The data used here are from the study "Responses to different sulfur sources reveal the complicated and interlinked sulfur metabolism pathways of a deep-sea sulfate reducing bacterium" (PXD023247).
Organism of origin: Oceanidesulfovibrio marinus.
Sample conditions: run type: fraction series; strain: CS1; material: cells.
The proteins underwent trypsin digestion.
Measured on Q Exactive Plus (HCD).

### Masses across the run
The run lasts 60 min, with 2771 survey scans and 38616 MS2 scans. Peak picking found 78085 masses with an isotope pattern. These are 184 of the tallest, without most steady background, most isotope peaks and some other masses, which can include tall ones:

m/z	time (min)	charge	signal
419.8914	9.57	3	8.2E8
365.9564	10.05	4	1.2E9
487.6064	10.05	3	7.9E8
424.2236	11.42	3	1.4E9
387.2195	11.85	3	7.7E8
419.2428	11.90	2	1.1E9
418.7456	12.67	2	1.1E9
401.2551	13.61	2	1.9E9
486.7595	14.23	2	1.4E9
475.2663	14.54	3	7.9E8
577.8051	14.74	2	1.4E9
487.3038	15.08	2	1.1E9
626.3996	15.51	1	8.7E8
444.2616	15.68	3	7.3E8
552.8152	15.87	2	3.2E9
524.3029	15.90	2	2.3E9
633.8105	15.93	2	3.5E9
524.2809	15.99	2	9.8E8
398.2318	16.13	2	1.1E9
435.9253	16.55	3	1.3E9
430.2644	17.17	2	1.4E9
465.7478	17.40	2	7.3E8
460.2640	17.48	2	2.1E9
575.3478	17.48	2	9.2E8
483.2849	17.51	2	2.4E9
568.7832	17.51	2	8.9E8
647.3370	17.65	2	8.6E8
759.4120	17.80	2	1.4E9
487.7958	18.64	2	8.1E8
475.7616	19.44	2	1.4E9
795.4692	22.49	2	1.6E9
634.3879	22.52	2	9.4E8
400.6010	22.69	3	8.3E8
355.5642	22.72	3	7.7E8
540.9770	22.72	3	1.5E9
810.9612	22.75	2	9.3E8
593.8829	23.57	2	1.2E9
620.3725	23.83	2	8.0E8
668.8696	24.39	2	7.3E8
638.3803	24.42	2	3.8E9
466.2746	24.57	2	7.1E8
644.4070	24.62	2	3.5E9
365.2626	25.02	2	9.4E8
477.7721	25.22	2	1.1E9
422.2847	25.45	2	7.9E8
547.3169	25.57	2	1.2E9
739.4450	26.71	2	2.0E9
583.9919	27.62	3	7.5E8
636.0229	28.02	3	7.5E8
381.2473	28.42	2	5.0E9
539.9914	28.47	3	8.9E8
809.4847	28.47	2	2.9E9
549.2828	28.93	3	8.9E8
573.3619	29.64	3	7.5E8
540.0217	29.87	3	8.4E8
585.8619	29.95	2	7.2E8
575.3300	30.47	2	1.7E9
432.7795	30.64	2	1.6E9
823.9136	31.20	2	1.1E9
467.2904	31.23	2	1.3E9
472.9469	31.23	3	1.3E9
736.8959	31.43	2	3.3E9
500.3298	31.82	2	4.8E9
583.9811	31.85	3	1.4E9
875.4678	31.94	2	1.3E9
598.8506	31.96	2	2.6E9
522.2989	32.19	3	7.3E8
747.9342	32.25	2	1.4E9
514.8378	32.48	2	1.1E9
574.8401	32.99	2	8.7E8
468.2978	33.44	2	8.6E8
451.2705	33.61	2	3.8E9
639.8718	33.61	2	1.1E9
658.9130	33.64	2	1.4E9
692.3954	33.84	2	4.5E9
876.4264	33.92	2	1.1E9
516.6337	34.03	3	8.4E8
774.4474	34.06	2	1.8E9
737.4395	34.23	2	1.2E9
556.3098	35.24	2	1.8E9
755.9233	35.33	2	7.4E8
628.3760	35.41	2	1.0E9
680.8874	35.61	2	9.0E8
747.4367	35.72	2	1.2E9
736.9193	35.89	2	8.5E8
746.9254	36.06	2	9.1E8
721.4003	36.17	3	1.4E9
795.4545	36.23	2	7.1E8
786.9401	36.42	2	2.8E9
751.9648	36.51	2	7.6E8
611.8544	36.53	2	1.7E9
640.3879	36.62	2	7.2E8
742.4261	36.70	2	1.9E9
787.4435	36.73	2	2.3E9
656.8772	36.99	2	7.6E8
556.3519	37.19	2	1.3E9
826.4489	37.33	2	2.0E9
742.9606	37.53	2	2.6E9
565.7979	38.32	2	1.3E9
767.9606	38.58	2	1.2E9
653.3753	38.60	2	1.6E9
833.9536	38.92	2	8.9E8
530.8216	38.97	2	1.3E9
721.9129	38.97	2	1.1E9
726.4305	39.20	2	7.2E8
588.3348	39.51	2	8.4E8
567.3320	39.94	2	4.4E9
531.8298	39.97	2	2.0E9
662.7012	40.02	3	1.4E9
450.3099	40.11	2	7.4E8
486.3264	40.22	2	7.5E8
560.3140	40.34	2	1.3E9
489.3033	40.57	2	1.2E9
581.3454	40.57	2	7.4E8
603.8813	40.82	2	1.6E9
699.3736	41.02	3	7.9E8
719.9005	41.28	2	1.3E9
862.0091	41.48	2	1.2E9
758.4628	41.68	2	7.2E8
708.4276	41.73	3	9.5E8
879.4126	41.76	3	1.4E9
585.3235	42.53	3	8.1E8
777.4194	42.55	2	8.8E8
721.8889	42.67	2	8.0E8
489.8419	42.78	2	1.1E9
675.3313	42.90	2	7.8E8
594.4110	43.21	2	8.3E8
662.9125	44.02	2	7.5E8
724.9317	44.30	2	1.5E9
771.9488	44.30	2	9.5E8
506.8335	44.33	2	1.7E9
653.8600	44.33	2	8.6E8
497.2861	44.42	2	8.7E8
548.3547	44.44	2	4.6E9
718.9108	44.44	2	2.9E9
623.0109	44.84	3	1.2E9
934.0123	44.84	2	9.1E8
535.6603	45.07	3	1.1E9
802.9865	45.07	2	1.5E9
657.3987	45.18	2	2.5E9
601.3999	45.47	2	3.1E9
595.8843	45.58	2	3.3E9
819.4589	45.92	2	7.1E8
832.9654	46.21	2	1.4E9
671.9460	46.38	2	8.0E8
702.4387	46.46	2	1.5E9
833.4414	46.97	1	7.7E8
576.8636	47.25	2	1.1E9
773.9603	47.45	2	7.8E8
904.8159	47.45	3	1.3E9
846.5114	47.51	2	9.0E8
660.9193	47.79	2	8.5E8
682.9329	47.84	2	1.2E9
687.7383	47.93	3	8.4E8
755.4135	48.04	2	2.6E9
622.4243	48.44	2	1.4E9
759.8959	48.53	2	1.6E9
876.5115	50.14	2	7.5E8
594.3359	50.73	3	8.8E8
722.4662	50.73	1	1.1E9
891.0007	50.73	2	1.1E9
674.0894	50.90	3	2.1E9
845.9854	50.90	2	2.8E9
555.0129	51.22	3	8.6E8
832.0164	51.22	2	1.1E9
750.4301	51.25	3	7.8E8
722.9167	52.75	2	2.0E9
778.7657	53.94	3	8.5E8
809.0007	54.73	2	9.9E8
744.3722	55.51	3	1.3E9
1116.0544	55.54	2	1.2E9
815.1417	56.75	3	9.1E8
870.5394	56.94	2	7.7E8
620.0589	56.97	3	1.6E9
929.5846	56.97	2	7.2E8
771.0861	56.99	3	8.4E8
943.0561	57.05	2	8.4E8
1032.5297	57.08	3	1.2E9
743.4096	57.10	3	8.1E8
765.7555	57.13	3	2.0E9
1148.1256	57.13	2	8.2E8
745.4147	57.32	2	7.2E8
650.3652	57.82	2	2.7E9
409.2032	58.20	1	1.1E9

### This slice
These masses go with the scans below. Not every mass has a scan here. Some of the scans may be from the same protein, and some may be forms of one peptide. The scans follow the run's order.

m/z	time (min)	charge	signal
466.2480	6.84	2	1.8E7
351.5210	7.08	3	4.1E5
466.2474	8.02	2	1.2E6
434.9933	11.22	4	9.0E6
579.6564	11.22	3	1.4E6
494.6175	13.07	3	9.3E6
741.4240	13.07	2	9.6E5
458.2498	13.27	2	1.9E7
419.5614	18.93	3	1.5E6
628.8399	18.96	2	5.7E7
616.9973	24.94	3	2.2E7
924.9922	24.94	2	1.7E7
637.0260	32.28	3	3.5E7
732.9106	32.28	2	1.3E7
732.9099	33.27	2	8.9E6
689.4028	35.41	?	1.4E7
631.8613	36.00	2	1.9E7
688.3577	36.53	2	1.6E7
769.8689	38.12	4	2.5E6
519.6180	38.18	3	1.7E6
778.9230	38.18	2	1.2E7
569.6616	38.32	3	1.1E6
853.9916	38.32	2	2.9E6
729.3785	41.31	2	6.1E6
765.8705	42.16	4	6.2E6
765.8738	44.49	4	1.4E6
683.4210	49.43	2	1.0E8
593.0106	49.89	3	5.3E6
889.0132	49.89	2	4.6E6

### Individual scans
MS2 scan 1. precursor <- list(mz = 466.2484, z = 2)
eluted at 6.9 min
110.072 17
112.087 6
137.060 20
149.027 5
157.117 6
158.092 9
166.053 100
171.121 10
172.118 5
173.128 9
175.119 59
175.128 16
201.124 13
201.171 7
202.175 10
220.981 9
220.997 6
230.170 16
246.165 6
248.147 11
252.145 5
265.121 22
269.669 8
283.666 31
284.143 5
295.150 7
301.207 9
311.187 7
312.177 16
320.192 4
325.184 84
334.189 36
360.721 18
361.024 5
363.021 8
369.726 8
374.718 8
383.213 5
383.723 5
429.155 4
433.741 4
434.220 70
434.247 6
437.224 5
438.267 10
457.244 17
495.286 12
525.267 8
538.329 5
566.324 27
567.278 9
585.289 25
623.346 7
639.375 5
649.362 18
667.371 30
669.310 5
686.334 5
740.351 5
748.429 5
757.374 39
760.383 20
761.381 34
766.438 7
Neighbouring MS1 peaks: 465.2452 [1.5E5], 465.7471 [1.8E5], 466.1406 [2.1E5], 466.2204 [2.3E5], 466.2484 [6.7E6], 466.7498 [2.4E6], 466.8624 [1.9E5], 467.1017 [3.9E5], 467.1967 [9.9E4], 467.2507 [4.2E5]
What it could be: {"(tmt)-AHGATVM(ox)": 0.99}
From: Formate dehydrogenase-N subunit alpha (fdnG, A0ABX6NIA5)
What each peak is: 110.072 (imm H), 166.053 (y1), 201.124 (y2-CH4SO), 230.170 (intact tag), 265.121 (y2), 283.666 (b4++), 301.207 (b1), 325.184 (b5-H2O++), 334.189 (b5++), 374.718 (b6-H2O++), 383.723 (b6++), 434.247 (p-CH4SO++), 438.267 (b2), 457.244 (p-H2O++), 495.286 (b3), 538.329 (a4), 566.324 (b4), 639.375 (a5), 649.362 (b5-H2O), 667.371 (b5), 748.429 (b6-H2O), 766.438 (b6)

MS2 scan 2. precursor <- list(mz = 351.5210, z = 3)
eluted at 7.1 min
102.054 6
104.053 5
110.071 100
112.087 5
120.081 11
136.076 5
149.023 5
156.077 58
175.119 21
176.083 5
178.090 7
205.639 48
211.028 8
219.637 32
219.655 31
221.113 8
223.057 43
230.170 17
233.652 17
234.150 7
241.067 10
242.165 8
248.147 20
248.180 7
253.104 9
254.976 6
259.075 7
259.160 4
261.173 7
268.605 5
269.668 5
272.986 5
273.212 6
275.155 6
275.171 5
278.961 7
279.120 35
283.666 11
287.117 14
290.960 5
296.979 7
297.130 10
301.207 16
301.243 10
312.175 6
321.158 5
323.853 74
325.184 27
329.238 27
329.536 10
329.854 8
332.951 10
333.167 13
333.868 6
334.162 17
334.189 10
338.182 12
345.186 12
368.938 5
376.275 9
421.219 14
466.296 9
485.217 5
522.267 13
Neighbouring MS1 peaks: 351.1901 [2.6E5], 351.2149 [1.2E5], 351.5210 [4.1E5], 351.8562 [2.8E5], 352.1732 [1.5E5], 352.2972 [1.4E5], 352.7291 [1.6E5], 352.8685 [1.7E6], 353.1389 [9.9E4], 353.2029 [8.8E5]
Relative to scan 1, this peptide measures about 121.06 Da heavier. Shared peaks include that scan's b1, b4++ and b5++. Moved by the same mass: scan 1's y1 to 287.117 (y2 here).
What it could be: {"(tmt)-AHGATVMH": 0.99}
From: Formate dehydrogenase-N subunit alpha (fdnG, A0ABX6NIA5)
What each peak is: 104.053 (imm M), 110.071 (imm H), 156.077 (y1), 219.637 (b2++), 230.170 (intact tag), 248.147 (b3++), 273.212 (a1), 283.666 (b4++), 287.117 (y2), 301.207 (b1), 325.184 (b5-H2O++), 334.189 (b5++)

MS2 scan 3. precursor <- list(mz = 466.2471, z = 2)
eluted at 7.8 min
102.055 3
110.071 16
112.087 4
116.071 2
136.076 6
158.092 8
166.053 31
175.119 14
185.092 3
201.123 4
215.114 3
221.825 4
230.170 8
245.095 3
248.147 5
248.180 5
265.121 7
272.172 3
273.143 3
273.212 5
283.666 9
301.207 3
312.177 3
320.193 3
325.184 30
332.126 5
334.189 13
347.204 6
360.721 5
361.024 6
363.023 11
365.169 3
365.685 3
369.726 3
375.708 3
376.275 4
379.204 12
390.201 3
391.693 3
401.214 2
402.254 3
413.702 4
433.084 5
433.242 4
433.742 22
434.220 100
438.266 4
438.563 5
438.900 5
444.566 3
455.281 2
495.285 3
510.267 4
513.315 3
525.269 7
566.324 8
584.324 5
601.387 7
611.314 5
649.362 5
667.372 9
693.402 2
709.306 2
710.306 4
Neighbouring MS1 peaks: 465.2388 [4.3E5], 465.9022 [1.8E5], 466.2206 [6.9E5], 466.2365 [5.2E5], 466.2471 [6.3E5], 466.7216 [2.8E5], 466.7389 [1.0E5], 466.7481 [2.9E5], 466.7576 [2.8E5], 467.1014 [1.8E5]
The same precursor as scan 1. The peaks in common include scan 1's b2, b3, b4, b4++, b5, b5++, y1 and y2.
What it could be: {"(tmt)-AHGATVM(ox)": 0.99}
From: Formate dehydrogenase-N subunit alpha (fdnG, A0ABX6NIA5)
What each peak is: 102.055 (y1-CH4SO), 110.071 (imm H), 166.053 (y1), 201.123 (y2-CH4SO), 230.170 (intact tag), 265.121 (y2), 273.212 (a1), 283.666 (b4++), 301.207 (b1), 325.184 (b5-H2O++), 334.189 (b5++), 438.266 (b2), 495.285 (b3), 566.324 (b4), 649.362 (b5-H2O), 667.372 (b5)

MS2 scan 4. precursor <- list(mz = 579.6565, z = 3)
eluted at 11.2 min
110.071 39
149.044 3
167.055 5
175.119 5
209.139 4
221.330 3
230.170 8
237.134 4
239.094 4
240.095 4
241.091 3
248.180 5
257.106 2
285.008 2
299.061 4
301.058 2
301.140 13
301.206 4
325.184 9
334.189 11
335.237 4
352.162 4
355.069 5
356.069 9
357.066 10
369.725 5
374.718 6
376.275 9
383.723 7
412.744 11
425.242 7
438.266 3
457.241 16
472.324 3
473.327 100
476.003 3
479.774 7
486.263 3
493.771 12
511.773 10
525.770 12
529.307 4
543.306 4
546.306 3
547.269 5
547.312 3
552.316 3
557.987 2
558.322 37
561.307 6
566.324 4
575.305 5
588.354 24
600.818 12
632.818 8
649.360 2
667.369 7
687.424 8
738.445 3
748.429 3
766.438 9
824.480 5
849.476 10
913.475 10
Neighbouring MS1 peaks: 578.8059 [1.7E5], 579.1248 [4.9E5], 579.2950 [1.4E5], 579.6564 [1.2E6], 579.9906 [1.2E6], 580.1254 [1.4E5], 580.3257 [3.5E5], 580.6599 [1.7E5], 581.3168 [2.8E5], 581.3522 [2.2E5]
Against scan 1, the neutral mass is about 805.47 Da heavier. Shared peaks include that scan's b1, b2, b4, b5, b5++, b6 and b6++.
What it could be: {"(tmt)-AHGATVM(ox)HVDPK(tmt)": 0.99}
From: Formate dehydrogenase-N subunit alpha (fdnG, A0ABX6NIA5)
What each peak is: 110.071 (imm H), 209.139 (internal HV-CO), 230.170 (intact tag), 237.134 (internal HV), 301.206 (b1), 325.184 (b5-H2O++), 334.189 (b5++), 352.162 (internal HVD), 374.718 (b6-H2O++), 376.275 (y1), 383.723 (b6++), 412.744 (y5++), 438.266 (b2), 457.241 (b7++), 473.327 (y2), 486.263 (y6++), 525.770 (b8++), 558.322 (p-CH4SO+++), 566.324 (b4), 575.305 (b9++), 588.354 (y3), 632.818 (b10++), 649.360 (b5-H2O), 667.369 (b5), 687.424 (y4), 738.445 (a6), 748.429 (b6-H2O), 766.438 (b6), 824.480 (y5), 849.476 (b7-CH4SO), 913.475 (b7)

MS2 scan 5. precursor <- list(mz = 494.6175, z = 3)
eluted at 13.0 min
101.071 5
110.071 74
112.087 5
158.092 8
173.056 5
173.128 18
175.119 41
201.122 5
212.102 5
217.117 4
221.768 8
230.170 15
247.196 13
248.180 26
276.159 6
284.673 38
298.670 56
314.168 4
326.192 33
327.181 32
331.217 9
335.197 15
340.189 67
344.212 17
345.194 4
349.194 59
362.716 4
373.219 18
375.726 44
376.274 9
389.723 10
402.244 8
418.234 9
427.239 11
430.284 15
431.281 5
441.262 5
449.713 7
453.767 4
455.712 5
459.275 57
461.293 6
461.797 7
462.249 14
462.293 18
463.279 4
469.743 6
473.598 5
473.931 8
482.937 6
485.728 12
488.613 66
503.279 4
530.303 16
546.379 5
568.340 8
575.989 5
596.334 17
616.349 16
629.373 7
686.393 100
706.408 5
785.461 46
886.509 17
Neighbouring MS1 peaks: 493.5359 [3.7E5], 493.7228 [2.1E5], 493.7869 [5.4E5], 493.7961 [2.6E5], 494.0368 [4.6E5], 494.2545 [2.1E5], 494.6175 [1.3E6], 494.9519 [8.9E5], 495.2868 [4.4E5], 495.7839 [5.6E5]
What it could be: {"(tmt)-TQHTVGVQNIR": 0.99}
From: Formate dehydrogenase-N subunit alpha (fdnG, A0ABX6NIA5)
What each peak is: 101.071 (imm Q), 110.071 (imm H), 112.087 (imm R-NH3), 158.092 (y1-NH3), 173.128 (internal TV-CO), 175.119 (y1), 201.122 (internal TV), 230.170 (intact tag), 298.670 (b3++), 331.217 (b1), 340.189 (b4-H2O++), 349.194 (b4++), 389.723 (b5-H2O++), 402.244 (y3), 418.234 (b6-H2O++), 427.239 (b6++), 431.281 (a2), 441.262 (b2-H2O), 459.275 (b2), 488.613 (p-H2O+++), 503.279 (y9-H2O++), 530.303 (y4), 568.340 (a3), 596.334 (b3), 629.373 (y5), 686.393 (y6), 785.461 (y7), 886.509 (y8)

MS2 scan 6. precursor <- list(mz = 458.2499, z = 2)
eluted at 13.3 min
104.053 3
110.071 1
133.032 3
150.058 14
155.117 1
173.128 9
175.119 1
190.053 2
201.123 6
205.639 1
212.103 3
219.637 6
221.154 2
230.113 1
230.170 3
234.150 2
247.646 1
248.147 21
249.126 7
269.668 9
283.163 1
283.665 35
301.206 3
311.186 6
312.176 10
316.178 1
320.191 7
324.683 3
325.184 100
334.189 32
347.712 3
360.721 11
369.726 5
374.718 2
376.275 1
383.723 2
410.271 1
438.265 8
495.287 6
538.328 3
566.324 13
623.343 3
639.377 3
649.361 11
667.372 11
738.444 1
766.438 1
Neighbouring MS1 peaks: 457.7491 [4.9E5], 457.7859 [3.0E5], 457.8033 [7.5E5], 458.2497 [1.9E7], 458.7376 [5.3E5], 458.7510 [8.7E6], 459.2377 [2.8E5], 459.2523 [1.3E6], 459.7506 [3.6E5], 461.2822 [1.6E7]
Against scan 3, the neutral mass is about 15.99 Da lighter. Recurring here: that scan's b1, b2, b3, b4, b4++, b5 and b5++. Shifted by that mass: scan 3's y1 to 150.058, y2 to 249.126.
What it could be: {"(tmt)-AHGATVM": 0.98}
From: Formate dehydrogenase-N subunit alpha (fdnG, A0ABX6NIA5)
What each peak is: 104.053 (imm M), 110.071 (imm H), 150.058 (y1), 173.128 (internal TV-CO), 201.123 (internal TV), 212.103 (internal GAT-H2O), 230.113 (internal GAT), 230.170 (intact tag), 249.126 (y2), 283.665 (b4++), 301.206 (b1), 325.184 (b5-H2O++), 334.189 (b5++), 374.718 (b6-H2O++), 383.723 (b6++), 410.271 (a2), 438.265 (b2), 495.287 (b3), 538.328 (a4), 566.324 (b4), 639.377 (a5), 649.361 (b5-H2O), 667.372 (b5), 738.444 (a6), 766.438 (b6)

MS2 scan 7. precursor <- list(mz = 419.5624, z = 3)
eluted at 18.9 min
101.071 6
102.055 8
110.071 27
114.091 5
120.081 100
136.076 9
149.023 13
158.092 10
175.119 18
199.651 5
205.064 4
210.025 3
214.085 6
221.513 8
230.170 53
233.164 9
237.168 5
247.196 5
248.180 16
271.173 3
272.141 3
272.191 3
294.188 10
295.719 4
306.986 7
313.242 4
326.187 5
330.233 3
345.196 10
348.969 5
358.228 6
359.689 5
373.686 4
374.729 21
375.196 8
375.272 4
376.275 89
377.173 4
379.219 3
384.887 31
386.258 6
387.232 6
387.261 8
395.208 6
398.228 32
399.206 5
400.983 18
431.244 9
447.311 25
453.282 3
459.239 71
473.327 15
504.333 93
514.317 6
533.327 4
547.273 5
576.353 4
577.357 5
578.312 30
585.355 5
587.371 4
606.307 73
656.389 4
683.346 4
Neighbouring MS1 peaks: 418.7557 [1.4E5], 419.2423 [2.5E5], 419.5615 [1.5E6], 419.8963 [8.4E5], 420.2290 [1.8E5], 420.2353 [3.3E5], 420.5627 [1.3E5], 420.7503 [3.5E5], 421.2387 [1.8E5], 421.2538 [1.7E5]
What it could be: {"(tmt)-DNFM(ox)GAK(tmt)": 0.99}
From: ATP-dependent Clp protease proteolytic subunit (clpP, A0A6P1ZFE2)
What each peak is: 120.081 (imm F), 205.064 (internal M(ox)G), 230.170 (intact tag), 294.188 (y4-CH4SO++), 326.187 (y4++), 345.196 (b1), 376.275 (y1), 398.228 (p-CH4SO+++), 431.244 (a2), 447.311 (y2), 459.239 (b2), 504.333 (y3), 578.312 (a3), 587.371 (y4-CH4SO), 606.307 (b3)

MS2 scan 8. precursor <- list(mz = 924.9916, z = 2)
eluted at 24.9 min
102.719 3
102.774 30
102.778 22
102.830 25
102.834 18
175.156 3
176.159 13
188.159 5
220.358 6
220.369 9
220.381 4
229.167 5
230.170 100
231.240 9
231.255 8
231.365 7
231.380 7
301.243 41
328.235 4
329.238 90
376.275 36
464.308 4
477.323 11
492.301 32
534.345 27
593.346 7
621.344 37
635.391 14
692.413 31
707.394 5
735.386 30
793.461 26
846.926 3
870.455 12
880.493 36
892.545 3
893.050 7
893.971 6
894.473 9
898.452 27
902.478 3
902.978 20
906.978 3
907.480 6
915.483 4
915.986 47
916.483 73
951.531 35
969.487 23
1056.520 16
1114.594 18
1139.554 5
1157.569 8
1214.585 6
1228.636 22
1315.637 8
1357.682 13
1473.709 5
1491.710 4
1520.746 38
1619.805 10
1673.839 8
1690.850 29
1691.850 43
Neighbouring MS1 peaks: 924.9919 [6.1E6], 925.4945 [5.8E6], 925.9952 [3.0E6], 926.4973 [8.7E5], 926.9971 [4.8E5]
What it could be: {"(tmt)-VYENYASTGTGTK(tmt)": 0.99}
From: Formate dehydrogenase-N subunit alpha (fdnG, A0ABX6NIA5)
What each peak is: 230.170 (intact tag), 301.243 (a1), 329.238 (b1), 376.275 (y1), 464.308 (a2), 477.323 (y2), 492.301 (b2), 534.345 (y3), 593.346 (a3), 621.344 (b3), 635.391 (y4), 692.413 (y5), 707.394 (a4), 735.386 (b4), 793.461 (y6), 870.455 (a5), 880.493 (y7), 898.452 (b5), 915.986 (p-H2O++), 916.483 (p-NH3++), 951.531 (y8), 969.487 (b6), 1056.520 (b7), 1114.594 (y9), 1139.554 (b8-H2O), 1157.569 (b8), 1214.585 (b9), 1228.636 (y10), 1315.637 (b10), 1357.682 (y11), 1473.709 (b12), 1520.746 (y12)

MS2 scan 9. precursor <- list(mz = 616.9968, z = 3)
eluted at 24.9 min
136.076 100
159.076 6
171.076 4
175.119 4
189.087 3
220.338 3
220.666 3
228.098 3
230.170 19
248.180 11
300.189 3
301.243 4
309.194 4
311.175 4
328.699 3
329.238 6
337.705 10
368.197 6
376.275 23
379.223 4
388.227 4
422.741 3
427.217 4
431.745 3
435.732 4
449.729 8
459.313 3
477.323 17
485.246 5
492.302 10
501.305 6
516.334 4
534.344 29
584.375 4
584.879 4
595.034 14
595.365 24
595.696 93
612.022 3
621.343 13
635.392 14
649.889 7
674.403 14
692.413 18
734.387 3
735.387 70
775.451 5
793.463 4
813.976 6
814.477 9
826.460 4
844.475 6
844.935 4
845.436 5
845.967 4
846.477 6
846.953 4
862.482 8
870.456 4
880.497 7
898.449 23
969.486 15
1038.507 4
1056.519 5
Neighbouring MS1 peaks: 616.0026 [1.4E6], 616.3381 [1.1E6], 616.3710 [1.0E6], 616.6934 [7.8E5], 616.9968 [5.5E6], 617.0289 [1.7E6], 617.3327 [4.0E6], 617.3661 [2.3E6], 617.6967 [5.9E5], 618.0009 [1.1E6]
Same neutral mass as scan 8, in a different charge state and at about the same time. The peaks in common include scan 8's b7, y1, y2, y3, y4, y5, y6 and y7.
What it could be: {"(tmt)-VYENYASTGTGTK(tmt)": 0.99}
From: Formate dehydrogenase-N subunit alpha (fdnG, A0ABX6NIA5)
What each peak is: 136.076 (imm Y), 159.076 (internal AS), 171.076 (internal ST-H2O), 189.087 (internal ST), 230.170 (intact tag), 301.243 (a1), 309.194 (y4-H2O++), 329.238 (b1), 337.705 (y5-H2O++), 376.275 (y1), 388.227 (y6-H2O++), 431.745 (y7-H2O++), 459.313 (y2-H2O), 477.323 (y2), 492.302 (b2), 516.334 (y3-H2O), 534.344 (y3), 621.343 (b3), 635.392 (y4), 674.403 (y5-H2O), 692.413 (y5), 735.387 (b4), 775.451 (y6-H2O), 793.463 (y6), 862.482 (y7-H2O), 870.456 (a5), 880.497 (y7), 898.449 (b5), 969.486 (b6), 1038.507 (b7-H2O), 1056.519 (b7)

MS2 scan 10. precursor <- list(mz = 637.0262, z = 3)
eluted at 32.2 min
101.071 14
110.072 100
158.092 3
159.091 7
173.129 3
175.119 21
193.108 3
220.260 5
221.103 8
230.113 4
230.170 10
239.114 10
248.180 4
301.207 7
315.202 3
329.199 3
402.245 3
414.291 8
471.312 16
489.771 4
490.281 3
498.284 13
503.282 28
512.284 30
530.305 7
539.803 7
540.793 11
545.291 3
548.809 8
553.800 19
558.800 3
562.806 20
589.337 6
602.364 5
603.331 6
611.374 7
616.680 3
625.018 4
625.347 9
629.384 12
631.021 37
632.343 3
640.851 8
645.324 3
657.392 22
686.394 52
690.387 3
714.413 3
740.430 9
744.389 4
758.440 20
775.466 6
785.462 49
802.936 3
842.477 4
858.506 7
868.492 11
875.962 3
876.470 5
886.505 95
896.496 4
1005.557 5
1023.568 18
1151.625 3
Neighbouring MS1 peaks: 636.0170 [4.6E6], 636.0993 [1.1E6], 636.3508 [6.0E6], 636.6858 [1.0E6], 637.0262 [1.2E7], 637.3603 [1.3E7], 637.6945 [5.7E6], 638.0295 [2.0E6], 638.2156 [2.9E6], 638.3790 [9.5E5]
Relative to scan 5, the neutral mass is about 427.23 Da heavier. The peaks in common include scan 5's y1, y3, y4, y6 and y7. Moved by the same mass, divided by the ion's charge: that scan's b1 to 758.440 (b5 here), b2 to 886.505 (b6 here), b3++ to 512.284 (b7++ here), b4++ to 562.806 (b8++ here), b6++ to 640.851 (b10++ here).
What it could be: {"(tmt)-ALGWTQHTVGVQNIR": 0.99}
From: Formate dehydrogenase-N subunit alpha (fdnG, A0ABX6NIA5)
What each peak is: 101.071 (imm Q), 110.072 (imm H), 158.092 (y1-NH3), 159.091 (imm W), 175.119 (y1), 221.103 (internal HT-H2O), 230.113 (internal TQ), 230.170 (intact tag), 239.114 (internal HT), 301.207 (b1), 402.245 (y3), 414.291 (b2), 471.312 (b3), 503.282 (b7-H2O++), 512.284 (b7++), 530.305 (y4), 553.800 (b8-H2O++), 562.806 (b8++), 603.331 (b9-H2O++), 631.021 (p-H2O+++), 632.343 (b10-NH3++), 640.851 (b10++), 657.392 (b4), 686.394 (y6), 690.387 (b11++), 740.430 (b5-H2O), 758.440 (b5), 785.462 (y7), 858.506 (a6), 868.492 (b6-H2O), 886.505 (b6), 1151.625 (y10)

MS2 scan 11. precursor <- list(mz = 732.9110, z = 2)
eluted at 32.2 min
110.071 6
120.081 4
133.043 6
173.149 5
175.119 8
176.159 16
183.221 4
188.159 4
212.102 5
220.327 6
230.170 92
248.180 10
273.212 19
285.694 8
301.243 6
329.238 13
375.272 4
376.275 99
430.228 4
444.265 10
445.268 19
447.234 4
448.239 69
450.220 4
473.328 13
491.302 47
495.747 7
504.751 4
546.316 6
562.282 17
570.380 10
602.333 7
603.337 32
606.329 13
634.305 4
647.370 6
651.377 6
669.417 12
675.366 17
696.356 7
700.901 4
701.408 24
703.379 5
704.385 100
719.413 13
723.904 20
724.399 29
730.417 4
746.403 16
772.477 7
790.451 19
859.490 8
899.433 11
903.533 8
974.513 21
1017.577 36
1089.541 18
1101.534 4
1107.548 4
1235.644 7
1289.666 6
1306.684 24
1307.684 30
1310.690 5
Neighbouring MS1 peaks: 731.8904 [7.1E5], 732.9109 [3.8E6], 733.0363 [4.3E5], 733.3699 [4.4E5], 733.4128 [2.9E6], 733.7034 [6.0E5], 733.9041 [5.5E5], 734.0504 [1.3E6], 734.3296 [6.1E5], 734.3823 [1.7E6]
What it could be: {"(tmt)-W(diox)NLALDDK(tmt)": 0.90}
From: Formate dehydrogenase-N subunit alpha (fdnG, A0ABX6NIA5)
What each peak is: 230.170 (intact tag), 376.275 (y1), 448.239 (b1), 491.302 (y2), 562.282 (b2), 606.329 (y3), 647.370 (a3), 675.366 (b3), 701.408 (y4-H2O), 719.413 (y4), 723.904 (p-H2O++), 724.399 (p-NH3++), 746.403 (b4), 790.451 (y5), 859.490 (b5), 903.533 (y6), 974.513 (b6), 1017.577 (y7), 1089.541 (b7)

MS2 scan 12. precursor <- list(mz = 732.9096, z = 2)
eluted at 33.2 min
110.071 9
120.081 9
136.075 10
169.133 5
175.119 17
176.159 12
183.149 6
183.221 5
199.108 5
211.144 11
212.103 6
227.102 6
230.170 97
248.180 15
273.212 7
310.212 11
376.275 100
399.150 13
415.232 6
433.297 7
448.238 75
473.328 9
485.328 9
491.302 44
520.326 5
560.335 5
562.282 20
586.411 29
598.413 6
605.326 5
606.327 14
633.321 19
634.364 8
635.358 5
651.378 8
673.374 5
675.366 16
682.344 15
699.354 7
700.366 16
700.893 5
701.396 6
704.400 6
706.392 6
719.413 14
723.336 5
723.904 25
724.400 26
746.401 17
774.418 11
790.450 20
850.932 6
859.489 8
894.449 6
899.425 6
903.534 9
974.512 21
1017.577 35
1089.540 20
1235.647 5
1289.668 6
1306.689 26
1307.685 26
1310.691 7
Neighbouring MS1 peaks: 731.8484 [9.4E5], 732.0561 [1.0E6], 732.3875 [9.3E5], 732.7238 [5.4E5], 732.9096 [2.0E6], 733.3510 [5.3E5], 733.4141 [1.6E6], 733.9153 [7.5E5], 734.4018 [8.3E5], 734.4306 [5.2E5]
The same precursor as scan 11. Shared peaks include that scan's b7, y1, y2, y3, y4, y5, y6 and y7.
What it could be: {"(tmt)-W(diox)NLALDDK(tmt)": 0.90}
From: Formate dehydrogenase-N subunit alpha (fdnG, A0ABX6NIA5)
What each peak is: 230.170 (intact tag), 376.275 (y1), 448.238 (b1), 491.302 (y2), 562.282 (b2), 606.327 (y3), 675.366 (b3), 701.396 (y4-H2O), 719.413 (y4), 723.904 (p-H2O++), 724.400 (p-NH3++), 746.401 (b4), 790.450 (y5), 859.489 (b5), 903.534 (y6), 974.512 (b6), 1017.577 (y7), 1089.540 (b7)

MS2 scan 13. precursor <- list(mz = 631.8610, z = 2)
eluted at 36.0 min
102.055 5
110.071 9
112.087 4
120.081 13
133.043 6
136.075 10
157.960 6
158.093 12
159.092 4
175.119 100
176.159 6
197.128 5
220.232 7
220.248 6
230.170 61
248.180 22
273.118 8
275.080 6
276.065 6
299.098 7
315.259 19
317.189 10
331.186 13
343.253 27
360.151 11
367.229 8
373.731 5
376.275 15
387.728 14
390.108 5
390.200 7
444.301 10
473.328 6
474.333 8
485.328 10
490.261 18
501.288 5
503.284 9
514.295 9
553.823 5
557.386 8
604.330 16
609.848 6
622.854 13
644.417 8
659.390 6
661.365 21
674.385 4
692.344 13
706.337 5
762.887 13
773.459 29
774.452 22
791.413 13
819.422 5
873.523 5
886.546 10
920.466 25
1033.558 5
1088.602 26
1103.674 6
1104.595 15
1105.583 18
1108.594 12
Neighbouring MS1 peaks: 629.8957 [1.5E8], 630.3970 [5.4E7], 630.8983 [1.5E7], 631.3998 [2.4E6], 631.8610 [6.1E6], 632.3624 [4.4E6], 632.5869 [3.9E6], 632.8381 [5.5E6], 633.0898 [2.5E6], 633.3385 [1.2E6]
What it could be: {"(tmt)-ITLSELSDR": 0.99}
From: C4-dicarboxylate ABC transporter permease (DQK91_16200, A0A6P1ZH75)
What each peak is: 102.055 (imm E), 112.087 (imm R-NH3), 158.093 (y1-NH3), 175.119 (y1), 230.170 (intact tag), 273.118 (y2-NH3), 315.259 (a1), 343.253 (b1), 360.151 (y3-NH3), 444.301 (b2), 490.261 (y4), 557.386 (b3), 622.854 (p-H2O++), 644.417 (b4), 706.337 (y6), 773.459 (b5), 819.422 (y7), 886.546 (b6), 920.466 (y8), 1088.602 (b8)

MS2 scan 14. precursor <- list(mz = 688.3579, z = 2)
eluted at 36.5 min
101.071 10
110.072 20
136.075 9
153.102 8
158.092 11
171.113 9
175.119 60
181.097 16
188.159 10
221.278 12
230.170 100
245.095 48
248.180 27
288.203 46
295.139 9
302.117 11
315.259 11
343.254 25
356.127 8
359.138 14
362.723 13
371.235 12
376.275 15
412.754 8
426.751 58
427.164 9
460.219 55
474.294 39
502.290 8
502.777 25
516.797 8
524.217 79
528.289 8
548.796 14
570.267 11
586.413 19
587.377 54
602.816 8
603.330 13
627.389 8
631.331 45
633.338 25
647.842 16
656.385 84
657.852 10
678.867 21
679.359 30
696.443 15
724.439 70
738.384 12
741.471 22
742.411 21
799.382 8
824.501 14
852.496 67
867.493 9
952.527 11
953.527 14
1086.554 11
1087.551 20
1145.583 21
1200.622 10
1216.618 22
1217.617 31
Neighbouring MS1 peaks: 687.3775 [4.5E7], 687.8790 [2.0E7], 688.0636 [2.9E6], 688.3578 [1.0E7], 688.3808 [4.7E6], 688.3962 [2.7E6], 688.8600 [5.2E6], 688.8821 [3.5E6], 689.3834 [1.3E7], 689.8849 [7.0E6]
What it could be: {"(tmt)-IMIHQPM(ox)GGF": 0.99}
From: ATP-dependent Clp protease proteolytic subunit (clpP, A0A6P1ZFE2)
What each peak is: 101.071 (imm Q), 110.072 (imm H), 230.170 (intact tag), 302.117 (internal PM(ox)G), 315.259 (a1), 343.254 (b1), 359.138 (internal PM(ox)GG), 426.751 (b5++), 427.164 (y4), 460.219 (y5-CH4SO), 474.294 (b2), 524.217 (y5), 548.796 (b7++), 587.377 (b3), 696.443 (a4), 724.439 (b4), 824.501 (a5), 852.496 (b5)

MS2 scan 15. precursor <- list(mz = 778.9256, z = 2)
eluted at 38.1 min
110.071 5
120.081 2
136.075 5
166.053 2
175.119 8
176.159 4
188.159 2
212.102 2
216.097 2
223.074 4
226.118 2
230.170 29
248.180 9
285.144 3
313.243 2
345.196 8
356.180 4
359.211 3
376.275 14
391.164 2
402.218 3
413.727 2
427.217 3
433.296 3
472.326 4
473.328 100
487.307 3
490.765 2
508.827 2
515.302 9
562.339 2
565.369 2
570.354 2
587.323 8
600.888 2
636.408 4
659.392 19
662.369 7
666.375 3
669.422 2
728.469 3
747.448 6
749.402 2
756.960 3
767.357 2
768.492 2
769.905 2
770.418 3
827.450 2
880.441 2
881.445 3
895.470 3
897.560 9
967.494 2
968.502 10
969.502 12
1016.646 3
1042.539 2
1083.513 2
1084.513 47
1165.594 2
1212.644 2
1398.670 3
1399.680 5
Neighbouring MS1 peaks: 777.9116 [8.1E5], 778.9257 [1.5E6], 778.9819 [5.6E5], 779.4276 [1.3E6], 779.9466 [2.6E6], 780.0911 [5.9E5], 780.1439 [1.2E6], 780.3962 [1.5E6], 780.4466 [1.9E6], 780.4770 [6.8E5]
What it could be: {"(tmt)-DGLFSGYDPK(tmt)": 0.99}
From: Formate dehydrogenase-N subunit alpha (fdnG, A0ABX6NIA5)
What each peak is: 120.081 (imm F), 136.075 (imm Y), 230.170 (intact tag), 345.196 (b1), 376.275 (y1), 402.218 (b2), 473.328 (y2), 487.307 (a3), 515.302 (b3), 662.369 (b4), 749.402 (b5), 895.470 (y6), 1042.539 (y7), 1084.513 (b8), 1212.644 (y9)

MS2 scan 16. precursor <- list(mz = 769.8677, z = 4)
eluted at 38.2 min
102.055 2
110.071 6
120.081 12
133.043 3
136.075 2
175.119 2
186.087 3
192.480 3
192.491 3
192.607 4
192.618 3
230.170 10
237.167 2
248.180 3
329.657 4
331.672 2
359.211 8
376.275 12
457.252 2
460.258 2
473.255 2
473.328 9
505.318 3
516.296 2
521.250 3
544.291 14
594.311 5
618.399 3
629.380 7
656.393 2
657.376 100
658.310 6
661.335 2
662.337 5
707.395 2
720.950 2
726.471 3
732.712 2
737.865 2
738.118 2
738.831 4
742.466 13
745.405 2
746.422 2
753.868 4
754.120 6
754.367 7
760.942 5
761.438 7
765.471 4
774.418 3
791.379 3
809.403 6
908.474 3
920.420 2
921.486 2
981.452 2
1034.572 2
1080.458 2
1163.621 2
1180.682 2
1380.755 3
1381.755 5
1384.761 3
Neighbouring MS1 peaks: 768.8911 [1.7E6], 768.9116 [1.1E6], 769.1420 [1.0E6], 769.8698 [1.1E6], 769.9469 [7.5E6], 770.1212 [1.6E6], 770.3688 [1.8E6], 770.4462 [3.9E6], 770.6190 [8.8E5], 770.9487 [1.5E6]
What it could be: {"(tmt)-LDGM(ox)FVLGTSHADNEEC(cam)ALIHQAM(ox)R": 0.90}
From: Formate dehydrogenase-N subunit alpha (fdnG, A0ABX6NIA5)
What each peak is: 102.055 (imm E), 110.071 (imm H), 120.081 (imm F), 133.043 (imm C(cam)), 175.119 (y1), 230.170 (intact tag), 329.657 (y5++), 457.252 (y4-CH4SO), 521.250 (y4), 594.311 (y5-CH4SO), 658.310 (y5), 662.337 (b4), 707.395 (y6-CH4SO), 745.405 (b5-CH4SO), 753.868 (p-CH4SO++++), 754.120 (p-CH4SO++++ M+1), 754.367 (y6-NH3), 809.403 (b5), 908.474 (b6), 981.452 (b16++)
Probably co-isolated: (tmt)-ETSNIFLEK(tmt), 2+, precursor 769.94. Ions: 376.275 (y1), 460.258 (b2), 505.318 (y2), 618.399 (y3), 661.335 (b4), 765.471 (y4), 774.418 (b5), 921.486 (b6), 1034.572 (b7), 1163.621 (b8), 1180.682 (y8)

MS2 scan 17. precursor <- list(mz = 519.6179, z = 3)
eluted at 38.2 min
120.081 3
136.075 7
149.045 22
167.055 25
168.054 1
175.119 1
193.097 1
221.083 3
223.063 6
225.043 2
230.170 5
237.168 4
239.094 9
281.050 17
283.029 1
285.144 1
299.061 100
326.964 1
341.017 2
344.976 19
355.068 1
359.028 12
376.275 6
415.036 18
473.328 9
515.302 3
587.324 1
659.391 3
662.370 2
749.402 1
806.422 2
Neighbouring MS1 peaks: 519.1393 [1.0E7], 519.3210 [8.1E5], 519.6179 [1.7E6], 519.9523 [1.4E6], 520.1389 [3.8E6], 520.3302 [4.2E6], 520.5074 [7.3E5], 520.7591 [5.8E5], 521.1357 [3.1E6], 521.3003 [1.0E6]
The same neutral mass as scan 15, in a different charge state and at about the same time. The peaks in common include that scan's b3, b4, b5, y1 and y2.
What it could be: {"(tmt)-DGLFSGYDPK(tmt)": 0.90}
From: Formate dehydrogenase-N subunit alpha (fdnG, A0ABX6NIA5)
What each peak is: 120.081 (imm F), 136.075 (imm Y), 230.170 (intact tag), 237.168 (y2++), 376.275 (y1), 473.328 (y2), 515.302 (b3), 662.370 (b4), 749.402 (b5), 806.422 (b6)

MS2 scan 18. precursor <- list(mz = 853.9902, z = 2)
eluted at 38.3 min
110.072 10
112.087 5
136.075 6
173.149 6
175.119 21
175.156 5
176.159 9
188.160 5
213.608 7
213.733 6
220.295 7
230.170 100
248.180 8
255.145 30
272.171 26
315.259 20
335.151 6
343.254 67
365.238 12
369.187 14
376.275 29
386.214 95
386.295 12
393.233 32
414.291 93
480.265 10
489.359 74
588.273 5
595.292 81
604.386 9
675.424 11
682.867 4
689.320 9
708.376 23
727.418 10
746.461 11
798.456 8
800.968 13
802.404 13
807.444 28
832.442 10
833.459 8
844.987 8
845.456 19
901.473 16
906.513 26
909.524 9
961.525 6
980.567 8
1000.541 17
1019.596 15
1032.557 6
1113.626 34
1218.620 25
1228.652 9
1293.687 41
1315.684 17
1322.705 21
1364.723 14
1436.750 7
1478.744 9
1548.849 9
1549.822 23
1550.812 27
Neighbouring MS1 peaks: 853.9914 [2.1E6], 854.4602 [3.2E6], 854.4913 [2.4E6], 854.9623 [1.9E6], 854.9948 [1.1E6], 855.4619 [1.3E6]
What it could be: {"(tmt)-LAPSEAYAADLK(tmt)": 0.99}
From: Formate dehydrogenase-N subunit alpha (fdnG, A0ABX6NIA5)
What each peak is: 136.075 (imm Y), 230.170 (intact tag), 315.259 (a1), 343.254 (b1), 376.275 (y1), 386.295 (a2), 414.291 (b2), 489.359 (y2), 604.386 (y3), 675.424 (y4), 682.867 (y11++), 727.418 (b5), 746.461 (y5), 798.456 (b6), 844.987 (p-H2O++), 909.524 (y6), 961.525 (b7), 980.567 (y7), 1032.557 (b8), 1218.620 (b10), 1293.687 (y10), 1364.723 (y11)

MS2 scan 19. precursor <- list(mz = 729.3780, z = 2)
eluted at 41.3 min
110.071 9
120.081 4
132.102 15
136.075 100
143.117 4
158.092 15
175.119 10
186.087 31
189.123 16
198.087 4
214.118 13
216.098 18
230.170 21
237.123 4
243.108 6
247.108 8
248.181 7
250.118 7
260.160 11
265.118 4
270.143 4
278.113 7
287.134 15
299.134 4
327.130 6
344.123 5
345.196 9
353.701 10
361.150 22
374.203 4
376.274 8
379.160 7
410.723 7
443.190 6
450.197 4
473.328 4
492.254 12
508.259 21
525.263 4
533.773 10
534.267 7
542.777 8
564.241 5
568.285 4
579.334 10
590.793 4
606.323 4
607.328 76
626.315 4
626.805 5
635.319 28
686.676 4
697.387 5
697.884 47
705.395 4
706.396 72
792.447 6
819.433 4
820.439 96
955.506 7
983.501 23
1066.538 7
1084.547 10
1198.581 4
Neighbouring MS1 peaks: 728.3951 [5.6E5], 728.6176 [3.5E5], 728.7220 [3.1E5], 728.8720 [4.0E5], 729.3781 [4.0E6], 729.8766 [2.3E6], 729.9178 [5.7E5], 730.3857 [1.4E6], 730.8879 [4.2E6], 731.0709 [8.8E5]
What it could be: {"(tmt)-DYVVNYTNAGL": 0.99}
From: Formate dehydrogenase-N subunit alpha (fdnG, A0ABX6NIA5)
What each peak is: 132.102 (y1), 136.075 (imm Y), 158.092 (internal NA-CO), 186.087 (internal NA), 189.123 (y2), 198.087 (internal TN-H2O), 214.118 (internal VN), 216.098 (internal TN), 230.170 (intact tag), 237.123 (internal YT-CO), 243.108 (internal NAG), 247.108 (internal YT-H2O), 250.118 (internal NY-CO), 260.160 (y3), 265.118 (internal YT), 278.113 (internal NY), 287.134 (internal TNA), 345.196 (b1), 361.150 (internal NYT-H2O), 374.203 (y4), 379.160 (internal NYT), 450.197 (internal YTNA), 508.259 (b2), 579.334 (a3), 607.328 (b3), 706.396 (b4), 792.447 (a5), 820.439 (b5), 955.506 (a6), 983.501 (b6), 1066.538 (b7-H2O), 1084.547 (b7), 1198.581 (b8)

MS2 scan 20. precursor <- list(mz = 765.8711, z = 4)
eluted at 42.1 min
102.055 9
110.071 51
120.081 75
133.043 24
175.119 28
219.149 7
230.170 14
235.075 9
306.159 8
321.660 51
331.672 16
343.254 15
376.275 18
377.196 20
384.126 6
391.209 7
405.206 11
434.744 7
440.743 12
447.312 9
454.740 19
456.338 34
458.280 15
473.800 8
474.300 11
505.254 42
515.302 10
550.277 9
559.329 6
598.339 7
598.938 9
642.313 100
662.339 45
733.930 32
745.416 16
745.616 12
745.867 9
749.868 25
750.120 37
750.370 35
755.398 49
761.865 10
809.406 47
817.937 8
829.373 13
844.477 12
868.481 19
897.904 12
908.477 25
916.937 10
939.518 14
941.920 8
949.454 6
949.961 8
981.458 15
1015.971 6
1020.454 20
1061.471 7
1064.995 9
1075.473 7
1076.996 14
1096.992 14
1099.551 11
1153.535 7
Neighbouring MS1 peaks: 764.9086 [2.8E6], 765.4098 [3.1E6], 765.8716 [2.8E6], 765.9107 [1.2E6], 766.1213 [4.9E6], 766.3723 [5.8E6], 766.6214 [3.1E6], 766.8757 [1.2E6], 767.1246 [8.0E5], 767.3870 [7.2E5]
Compared with scan 16, the neutral mass is about 15.99 Da lighter. Recurring here: that scan's b4, b5, b6, b16++ and y1. Moved by the same mass, divided by the ion's charge: scan 16's y4 to 505.254, y5 to 642.313, y5++ to 321.660.
What it could be: {"(tmt)-LDGM(ox)FVLGTSHADNEEC(cam)ALIHQAMR": 0.99}
From: Formate dehydrogenase-N subunit alpha (fdnG, A0ABX6NIA5)
What each peak is: 102.055 (imm E), 110.071 (imm H), 120.081 (imm F), 133.043 (imm C(cam)), 175.119 (y1), 230.170 (intact tag), 306.159 (y2), 321.660 (y5++), 343.254 (b1), 377.196 (y3), 434.744 (y7++), 458.280 (b2), 505.254 (y4), 515.302 (b3), 550.277 (y9++), 598.339 (b4-CH4SO), 598.938 (y15+++), 642.313 (y5), 662.339 (b4), 749.868 (p-CH4SO++++), 750.120 (p-CH4SO++++ M+1), 750.370 (p-CH4SO++++ M+2), 755.398 (y6), 809.406 (b5), 829.373 (y14++), 844.477 (b6-CH4SO), 868.481 (y7), 897.904 (y15++), 908.477 (b6), 916.937 (b15++), 939.518 (y8), 981.458 (b16++), 1020.454 (y18++), 1061.471 (b17++), 1076.996 (y19++), 1096.992 (b18++), 1099.551 (y9), 1153.535 (b19++)

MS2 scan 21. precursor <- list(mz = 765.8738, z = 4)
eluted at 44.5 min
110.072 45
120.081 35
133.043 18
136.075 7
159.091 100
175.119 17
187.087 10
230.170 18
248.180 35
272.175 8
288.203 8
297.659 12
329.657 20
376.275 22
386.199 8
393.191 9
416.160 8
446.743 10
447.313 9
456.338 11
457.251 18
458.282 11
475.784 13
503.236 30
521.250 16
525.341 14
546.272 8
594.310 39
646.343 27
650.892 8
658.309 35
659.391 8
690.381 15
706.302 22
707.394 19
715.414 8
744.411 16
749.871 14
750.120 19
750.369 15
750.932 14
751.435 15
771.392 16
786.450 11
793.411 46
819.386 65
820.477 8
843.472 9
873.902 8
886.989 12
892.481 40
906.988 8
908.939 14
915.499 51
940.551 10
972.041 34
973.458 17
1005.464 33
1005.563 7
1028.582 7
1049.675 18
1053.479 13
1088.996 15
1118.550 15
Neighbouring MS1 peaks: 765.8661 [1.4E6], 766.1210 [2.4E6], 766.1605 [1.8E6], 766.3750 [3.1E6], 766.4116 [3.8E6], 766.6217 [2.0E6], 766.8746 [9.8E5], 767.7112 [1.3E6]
Relative to scan 16, this peptide measures about 15.98 Da lighter. Recurring here: that scan's y1, y4, y5 and y5++. Shifted by that mass, divided by the ion's charge: scan 16's b5 to 793.411, b6 to 892.481, b16++ to 973.458.
What it could be: {"(tmt)-LDGMFVLGTSHADNEEC(cam)ALIHQAM(ox)R": 0.99}
From: Formate dehydrogenase-N subunit alpha (fdnG, A0ABX6NIA5)
What each peak is: 110.072 (imm H), 120.081 (imm F), 133.043 (imm C(cam)), 175.119 (y1), 230.170 (intact tag), 297.659 (y5-CH4SO++), 329.657 (y5++), 386.199 (y6++), 393.191 (y3), 457.251 (y4-CH4SO), 458.282 (b2), 503.236 (y4-H2O), 521.250 (y4), 594.310 (y5-CH4SO), 646.343 (b4), 658.309 (y5), 707.394 (y6-CH4SO), 749.871 (p-CH4SO++++), 750.120 (p-CH4SO++++ M+1), 750.369 (p-CH4SO++++ M+2), 771.392 (y6), 793.411 (b5), 820.477 (y7-CH4SO), 892.481 (b6), 908.939 (b15++), 973.458 (b16++), 1005.563 (b7), 1053.479 (b17++), 1088.996 (b18++)

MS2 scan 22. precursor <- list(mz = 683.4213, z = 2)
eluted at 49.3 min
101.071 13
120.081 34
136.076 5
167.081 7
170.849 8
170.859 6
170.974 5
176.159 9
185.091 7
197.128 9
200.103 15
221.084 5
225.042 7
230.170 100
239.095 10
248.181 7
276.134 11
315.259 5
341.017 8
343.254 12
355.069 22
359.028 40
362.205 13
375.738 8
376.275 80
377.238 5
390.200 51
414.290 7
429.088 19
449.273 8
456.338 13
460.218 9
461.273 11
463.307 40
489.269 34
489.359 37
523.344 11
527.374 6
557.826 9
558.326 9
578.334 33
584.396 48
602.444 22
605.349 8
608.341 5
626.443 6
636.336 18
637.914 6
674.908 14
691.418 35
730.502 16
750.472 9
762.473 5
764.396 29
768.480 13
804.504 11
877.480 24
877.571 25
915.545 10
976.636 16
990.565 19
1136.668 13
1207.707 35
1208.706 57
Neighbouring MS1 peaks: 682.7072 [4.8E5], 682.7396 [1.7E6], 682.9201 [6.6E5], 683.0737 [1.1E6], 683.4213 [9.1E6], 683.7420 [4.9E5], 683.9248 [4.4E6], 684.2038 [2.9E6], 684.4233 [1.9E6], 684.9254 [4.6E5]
What it could be: {"(tmt)-C(cam)VFQLLK(tmt)": 0.99}
From: Formate dehydrogenase-N subunit alpha (fdnG, A0ABX6NIA5)
What each peak is: 101.071 (imm Q), 120.081 (imm F), 230.170 (intact tag), 362.205 (a1), 376.275 (y1), 390.200 (b1), 461.273 (a2), 489.269 (b2), 489.359 (y2), 602.444 (y3), 608.341 (a3), 636.336 (b3), 674.908 (p-NH3++), 730.502 (y4), 764.396 (b4), 877.480 (b5), 877.571 (y5), 976.636 (y6), 990.565 (b6)
Probably co-isolated: (tmt)-LLQPSFQAQIIDSK(tmt), 3+, precursor 682.74. Ions: 456.338 (b2), 463.307 (y2), 578.334 (y3), 584.396 (b3), 691.418 (y4), 768.480 (b5), 804.504 (y5), 915.545 (b6)

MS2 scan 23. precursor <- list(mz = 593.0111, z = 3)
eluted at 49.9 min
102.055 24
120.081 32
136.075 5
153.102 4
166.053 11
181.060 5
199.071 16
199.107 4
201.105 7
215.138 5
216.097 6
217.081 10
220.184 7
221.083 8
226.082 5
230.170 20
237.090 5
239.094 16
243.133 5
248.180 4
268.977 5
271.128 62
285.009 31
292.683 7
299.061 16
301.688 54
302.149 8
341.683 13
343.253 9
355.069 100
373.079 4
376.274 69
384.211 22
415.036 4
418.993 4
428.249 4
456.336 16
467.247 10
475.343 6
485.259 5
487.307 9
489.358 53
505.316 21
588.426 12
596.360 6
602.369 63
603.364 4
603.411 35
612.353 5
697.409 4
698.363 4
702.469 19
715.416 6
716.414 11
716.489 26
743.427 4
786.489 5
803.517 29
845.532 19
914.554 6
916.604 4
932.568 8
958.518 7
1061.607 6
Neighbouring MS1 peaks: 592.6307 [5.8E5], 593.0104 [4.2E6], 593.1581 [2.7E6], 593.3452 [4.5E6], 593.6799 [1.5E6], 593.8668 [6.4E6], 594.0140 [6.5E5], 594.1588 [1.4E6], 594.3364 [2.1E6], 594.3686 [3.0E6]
What it could be: {"(tmt)-LLFLESENPEK(tmt)": 0.99}
From: ATP-dependent Clp protease proteolytic subunit (clpP, A0A6P1ZFE2)
What each peak is: 102.055 (imm E), 120.081 (imm F), 230.170 (intact tag), 292.683 (y3-H2O++), 301.688 (y3++), 343.253 (b1), 376.274 (y1), 456.336 (b2), 487.307 (y2-H2O), 505.316 (y2), 602.369 (y3), 603.411 (b3), 716.414 (y4), 716.489 (b4), 845.532 (b5), 914.554 (b6-H2O), 932.568 (b6), 1061.607 (b7)

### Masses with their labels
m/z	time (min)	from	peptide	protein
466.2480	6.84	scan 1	(tmt)-AHGATVM(ox)	fdnG
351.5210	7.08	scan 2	(tmt)-AHGATVMH	fdnG
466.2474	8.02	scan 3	(tmt)-AHGATVM(ox)	fdnG
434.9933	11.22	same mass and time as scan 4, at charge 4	(tmt)-AHGATVM(ox)HVDPK(tmt)	fdnG
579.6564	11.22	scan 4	(tmt)-AHGATVM(ox)HVDPK(tmt)	fdnG
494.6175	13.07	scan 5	(tmt)-TQHTVGVQNIR	fdnG
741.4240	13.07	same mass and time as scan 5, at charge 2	(tmt)-TQHTVGVQNIR	fdnG
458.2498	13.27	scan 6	(tmt)-AHGATVM	fdnG
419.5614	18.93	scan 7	(tmt)-DNFM(ox)GAK(tmt)	clpP
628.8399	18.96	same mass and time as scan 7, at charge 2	(tmt)-DNFM(ox)GAK(tmt)	clpP
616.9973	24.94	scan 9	(tmt)-VYENYASTGTGTK(tmt)	fdnG
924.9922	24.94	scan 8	(tmt)-VYENYASTGTGTK(tmt)	fdnG
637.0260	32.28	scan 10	(tmt)-ALGWTQHTVGVQNIR	fdnG
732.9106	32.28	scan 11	(tmt)-W(diox)NLALDDK(tmt)	fdnG
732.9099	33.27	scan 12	(tmt)-W(diox)NLALDDK(tmt)	fdnG
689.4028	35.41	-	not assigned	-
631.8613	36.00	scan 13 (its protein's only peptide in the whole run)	(tmt)-ITLSELSDR	C4-dicarboxylate ABC transporter permease (A0A6P1ZH75) (rests on one peptide)
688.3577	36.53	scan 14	(tmt)-IMIHQPM(ox)GGF	clpP
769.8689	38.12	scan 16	(tmt)-LDGM(ox)FVLGTSHADNEEC(cam)ALIHQAM(ox)R	fdnG
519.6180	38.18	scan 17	(tmt)-DGLFSGYDPK(tmt)	fdnG
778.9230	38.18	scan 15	(tmt)-DGLFSGYDPK(tmt)	fdnG
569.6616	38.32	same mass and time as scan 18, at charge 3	(tmt)-LAPSEAYAADLK(tmt)	fdnG
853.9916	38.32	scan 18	(tmt)-LAPSEAYAADLK(tmt)	fdnG
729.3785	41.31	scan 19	(tmt)-DYVVNYTNAGL	fdnG
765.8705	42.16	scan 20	(tmt)-LDGM(ox)FVLGTSHADNEEC(cam)ALIHQAMR	fdnG
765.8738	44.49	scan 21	(tmt)-LDGMFVLGTSHADNEEC(cam)ALIHQAM(ox)R	fdnG
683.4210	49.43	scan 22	(tmt)-C(cam)VFQLLK(tmt)	fdnG
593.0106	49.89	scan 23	(tmt)-LLFLESENPEK(tmt)	clpP
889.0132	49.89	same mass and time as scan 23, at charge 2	(tmt)-LLFLESENPEK(tmt)	clpP

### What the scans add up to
- Scans 1, 2, 3, 4, 5, 6, 8, 9, 10, 11, 12, 15, 16, 17, 18, 19, 20, 21 and 22: 12 peptides of Formate dehydrogenase-N subunit alpha (fdnG, A0ABX6NIA5). These scans cover residues 28-39, 151-175, 242-253, 292-302, 312-321, 330-337, 351-357, 382-394 and 401-415 of its 1012 residues.
- Scans 7, 14 and 23: 3 peptides of ATP-dependent Clp protease proteolytic subunit (clpP, A0A6P1ZFE2). These scans cover residues 50-60, 122-131 and 174-180 of its 200 residues.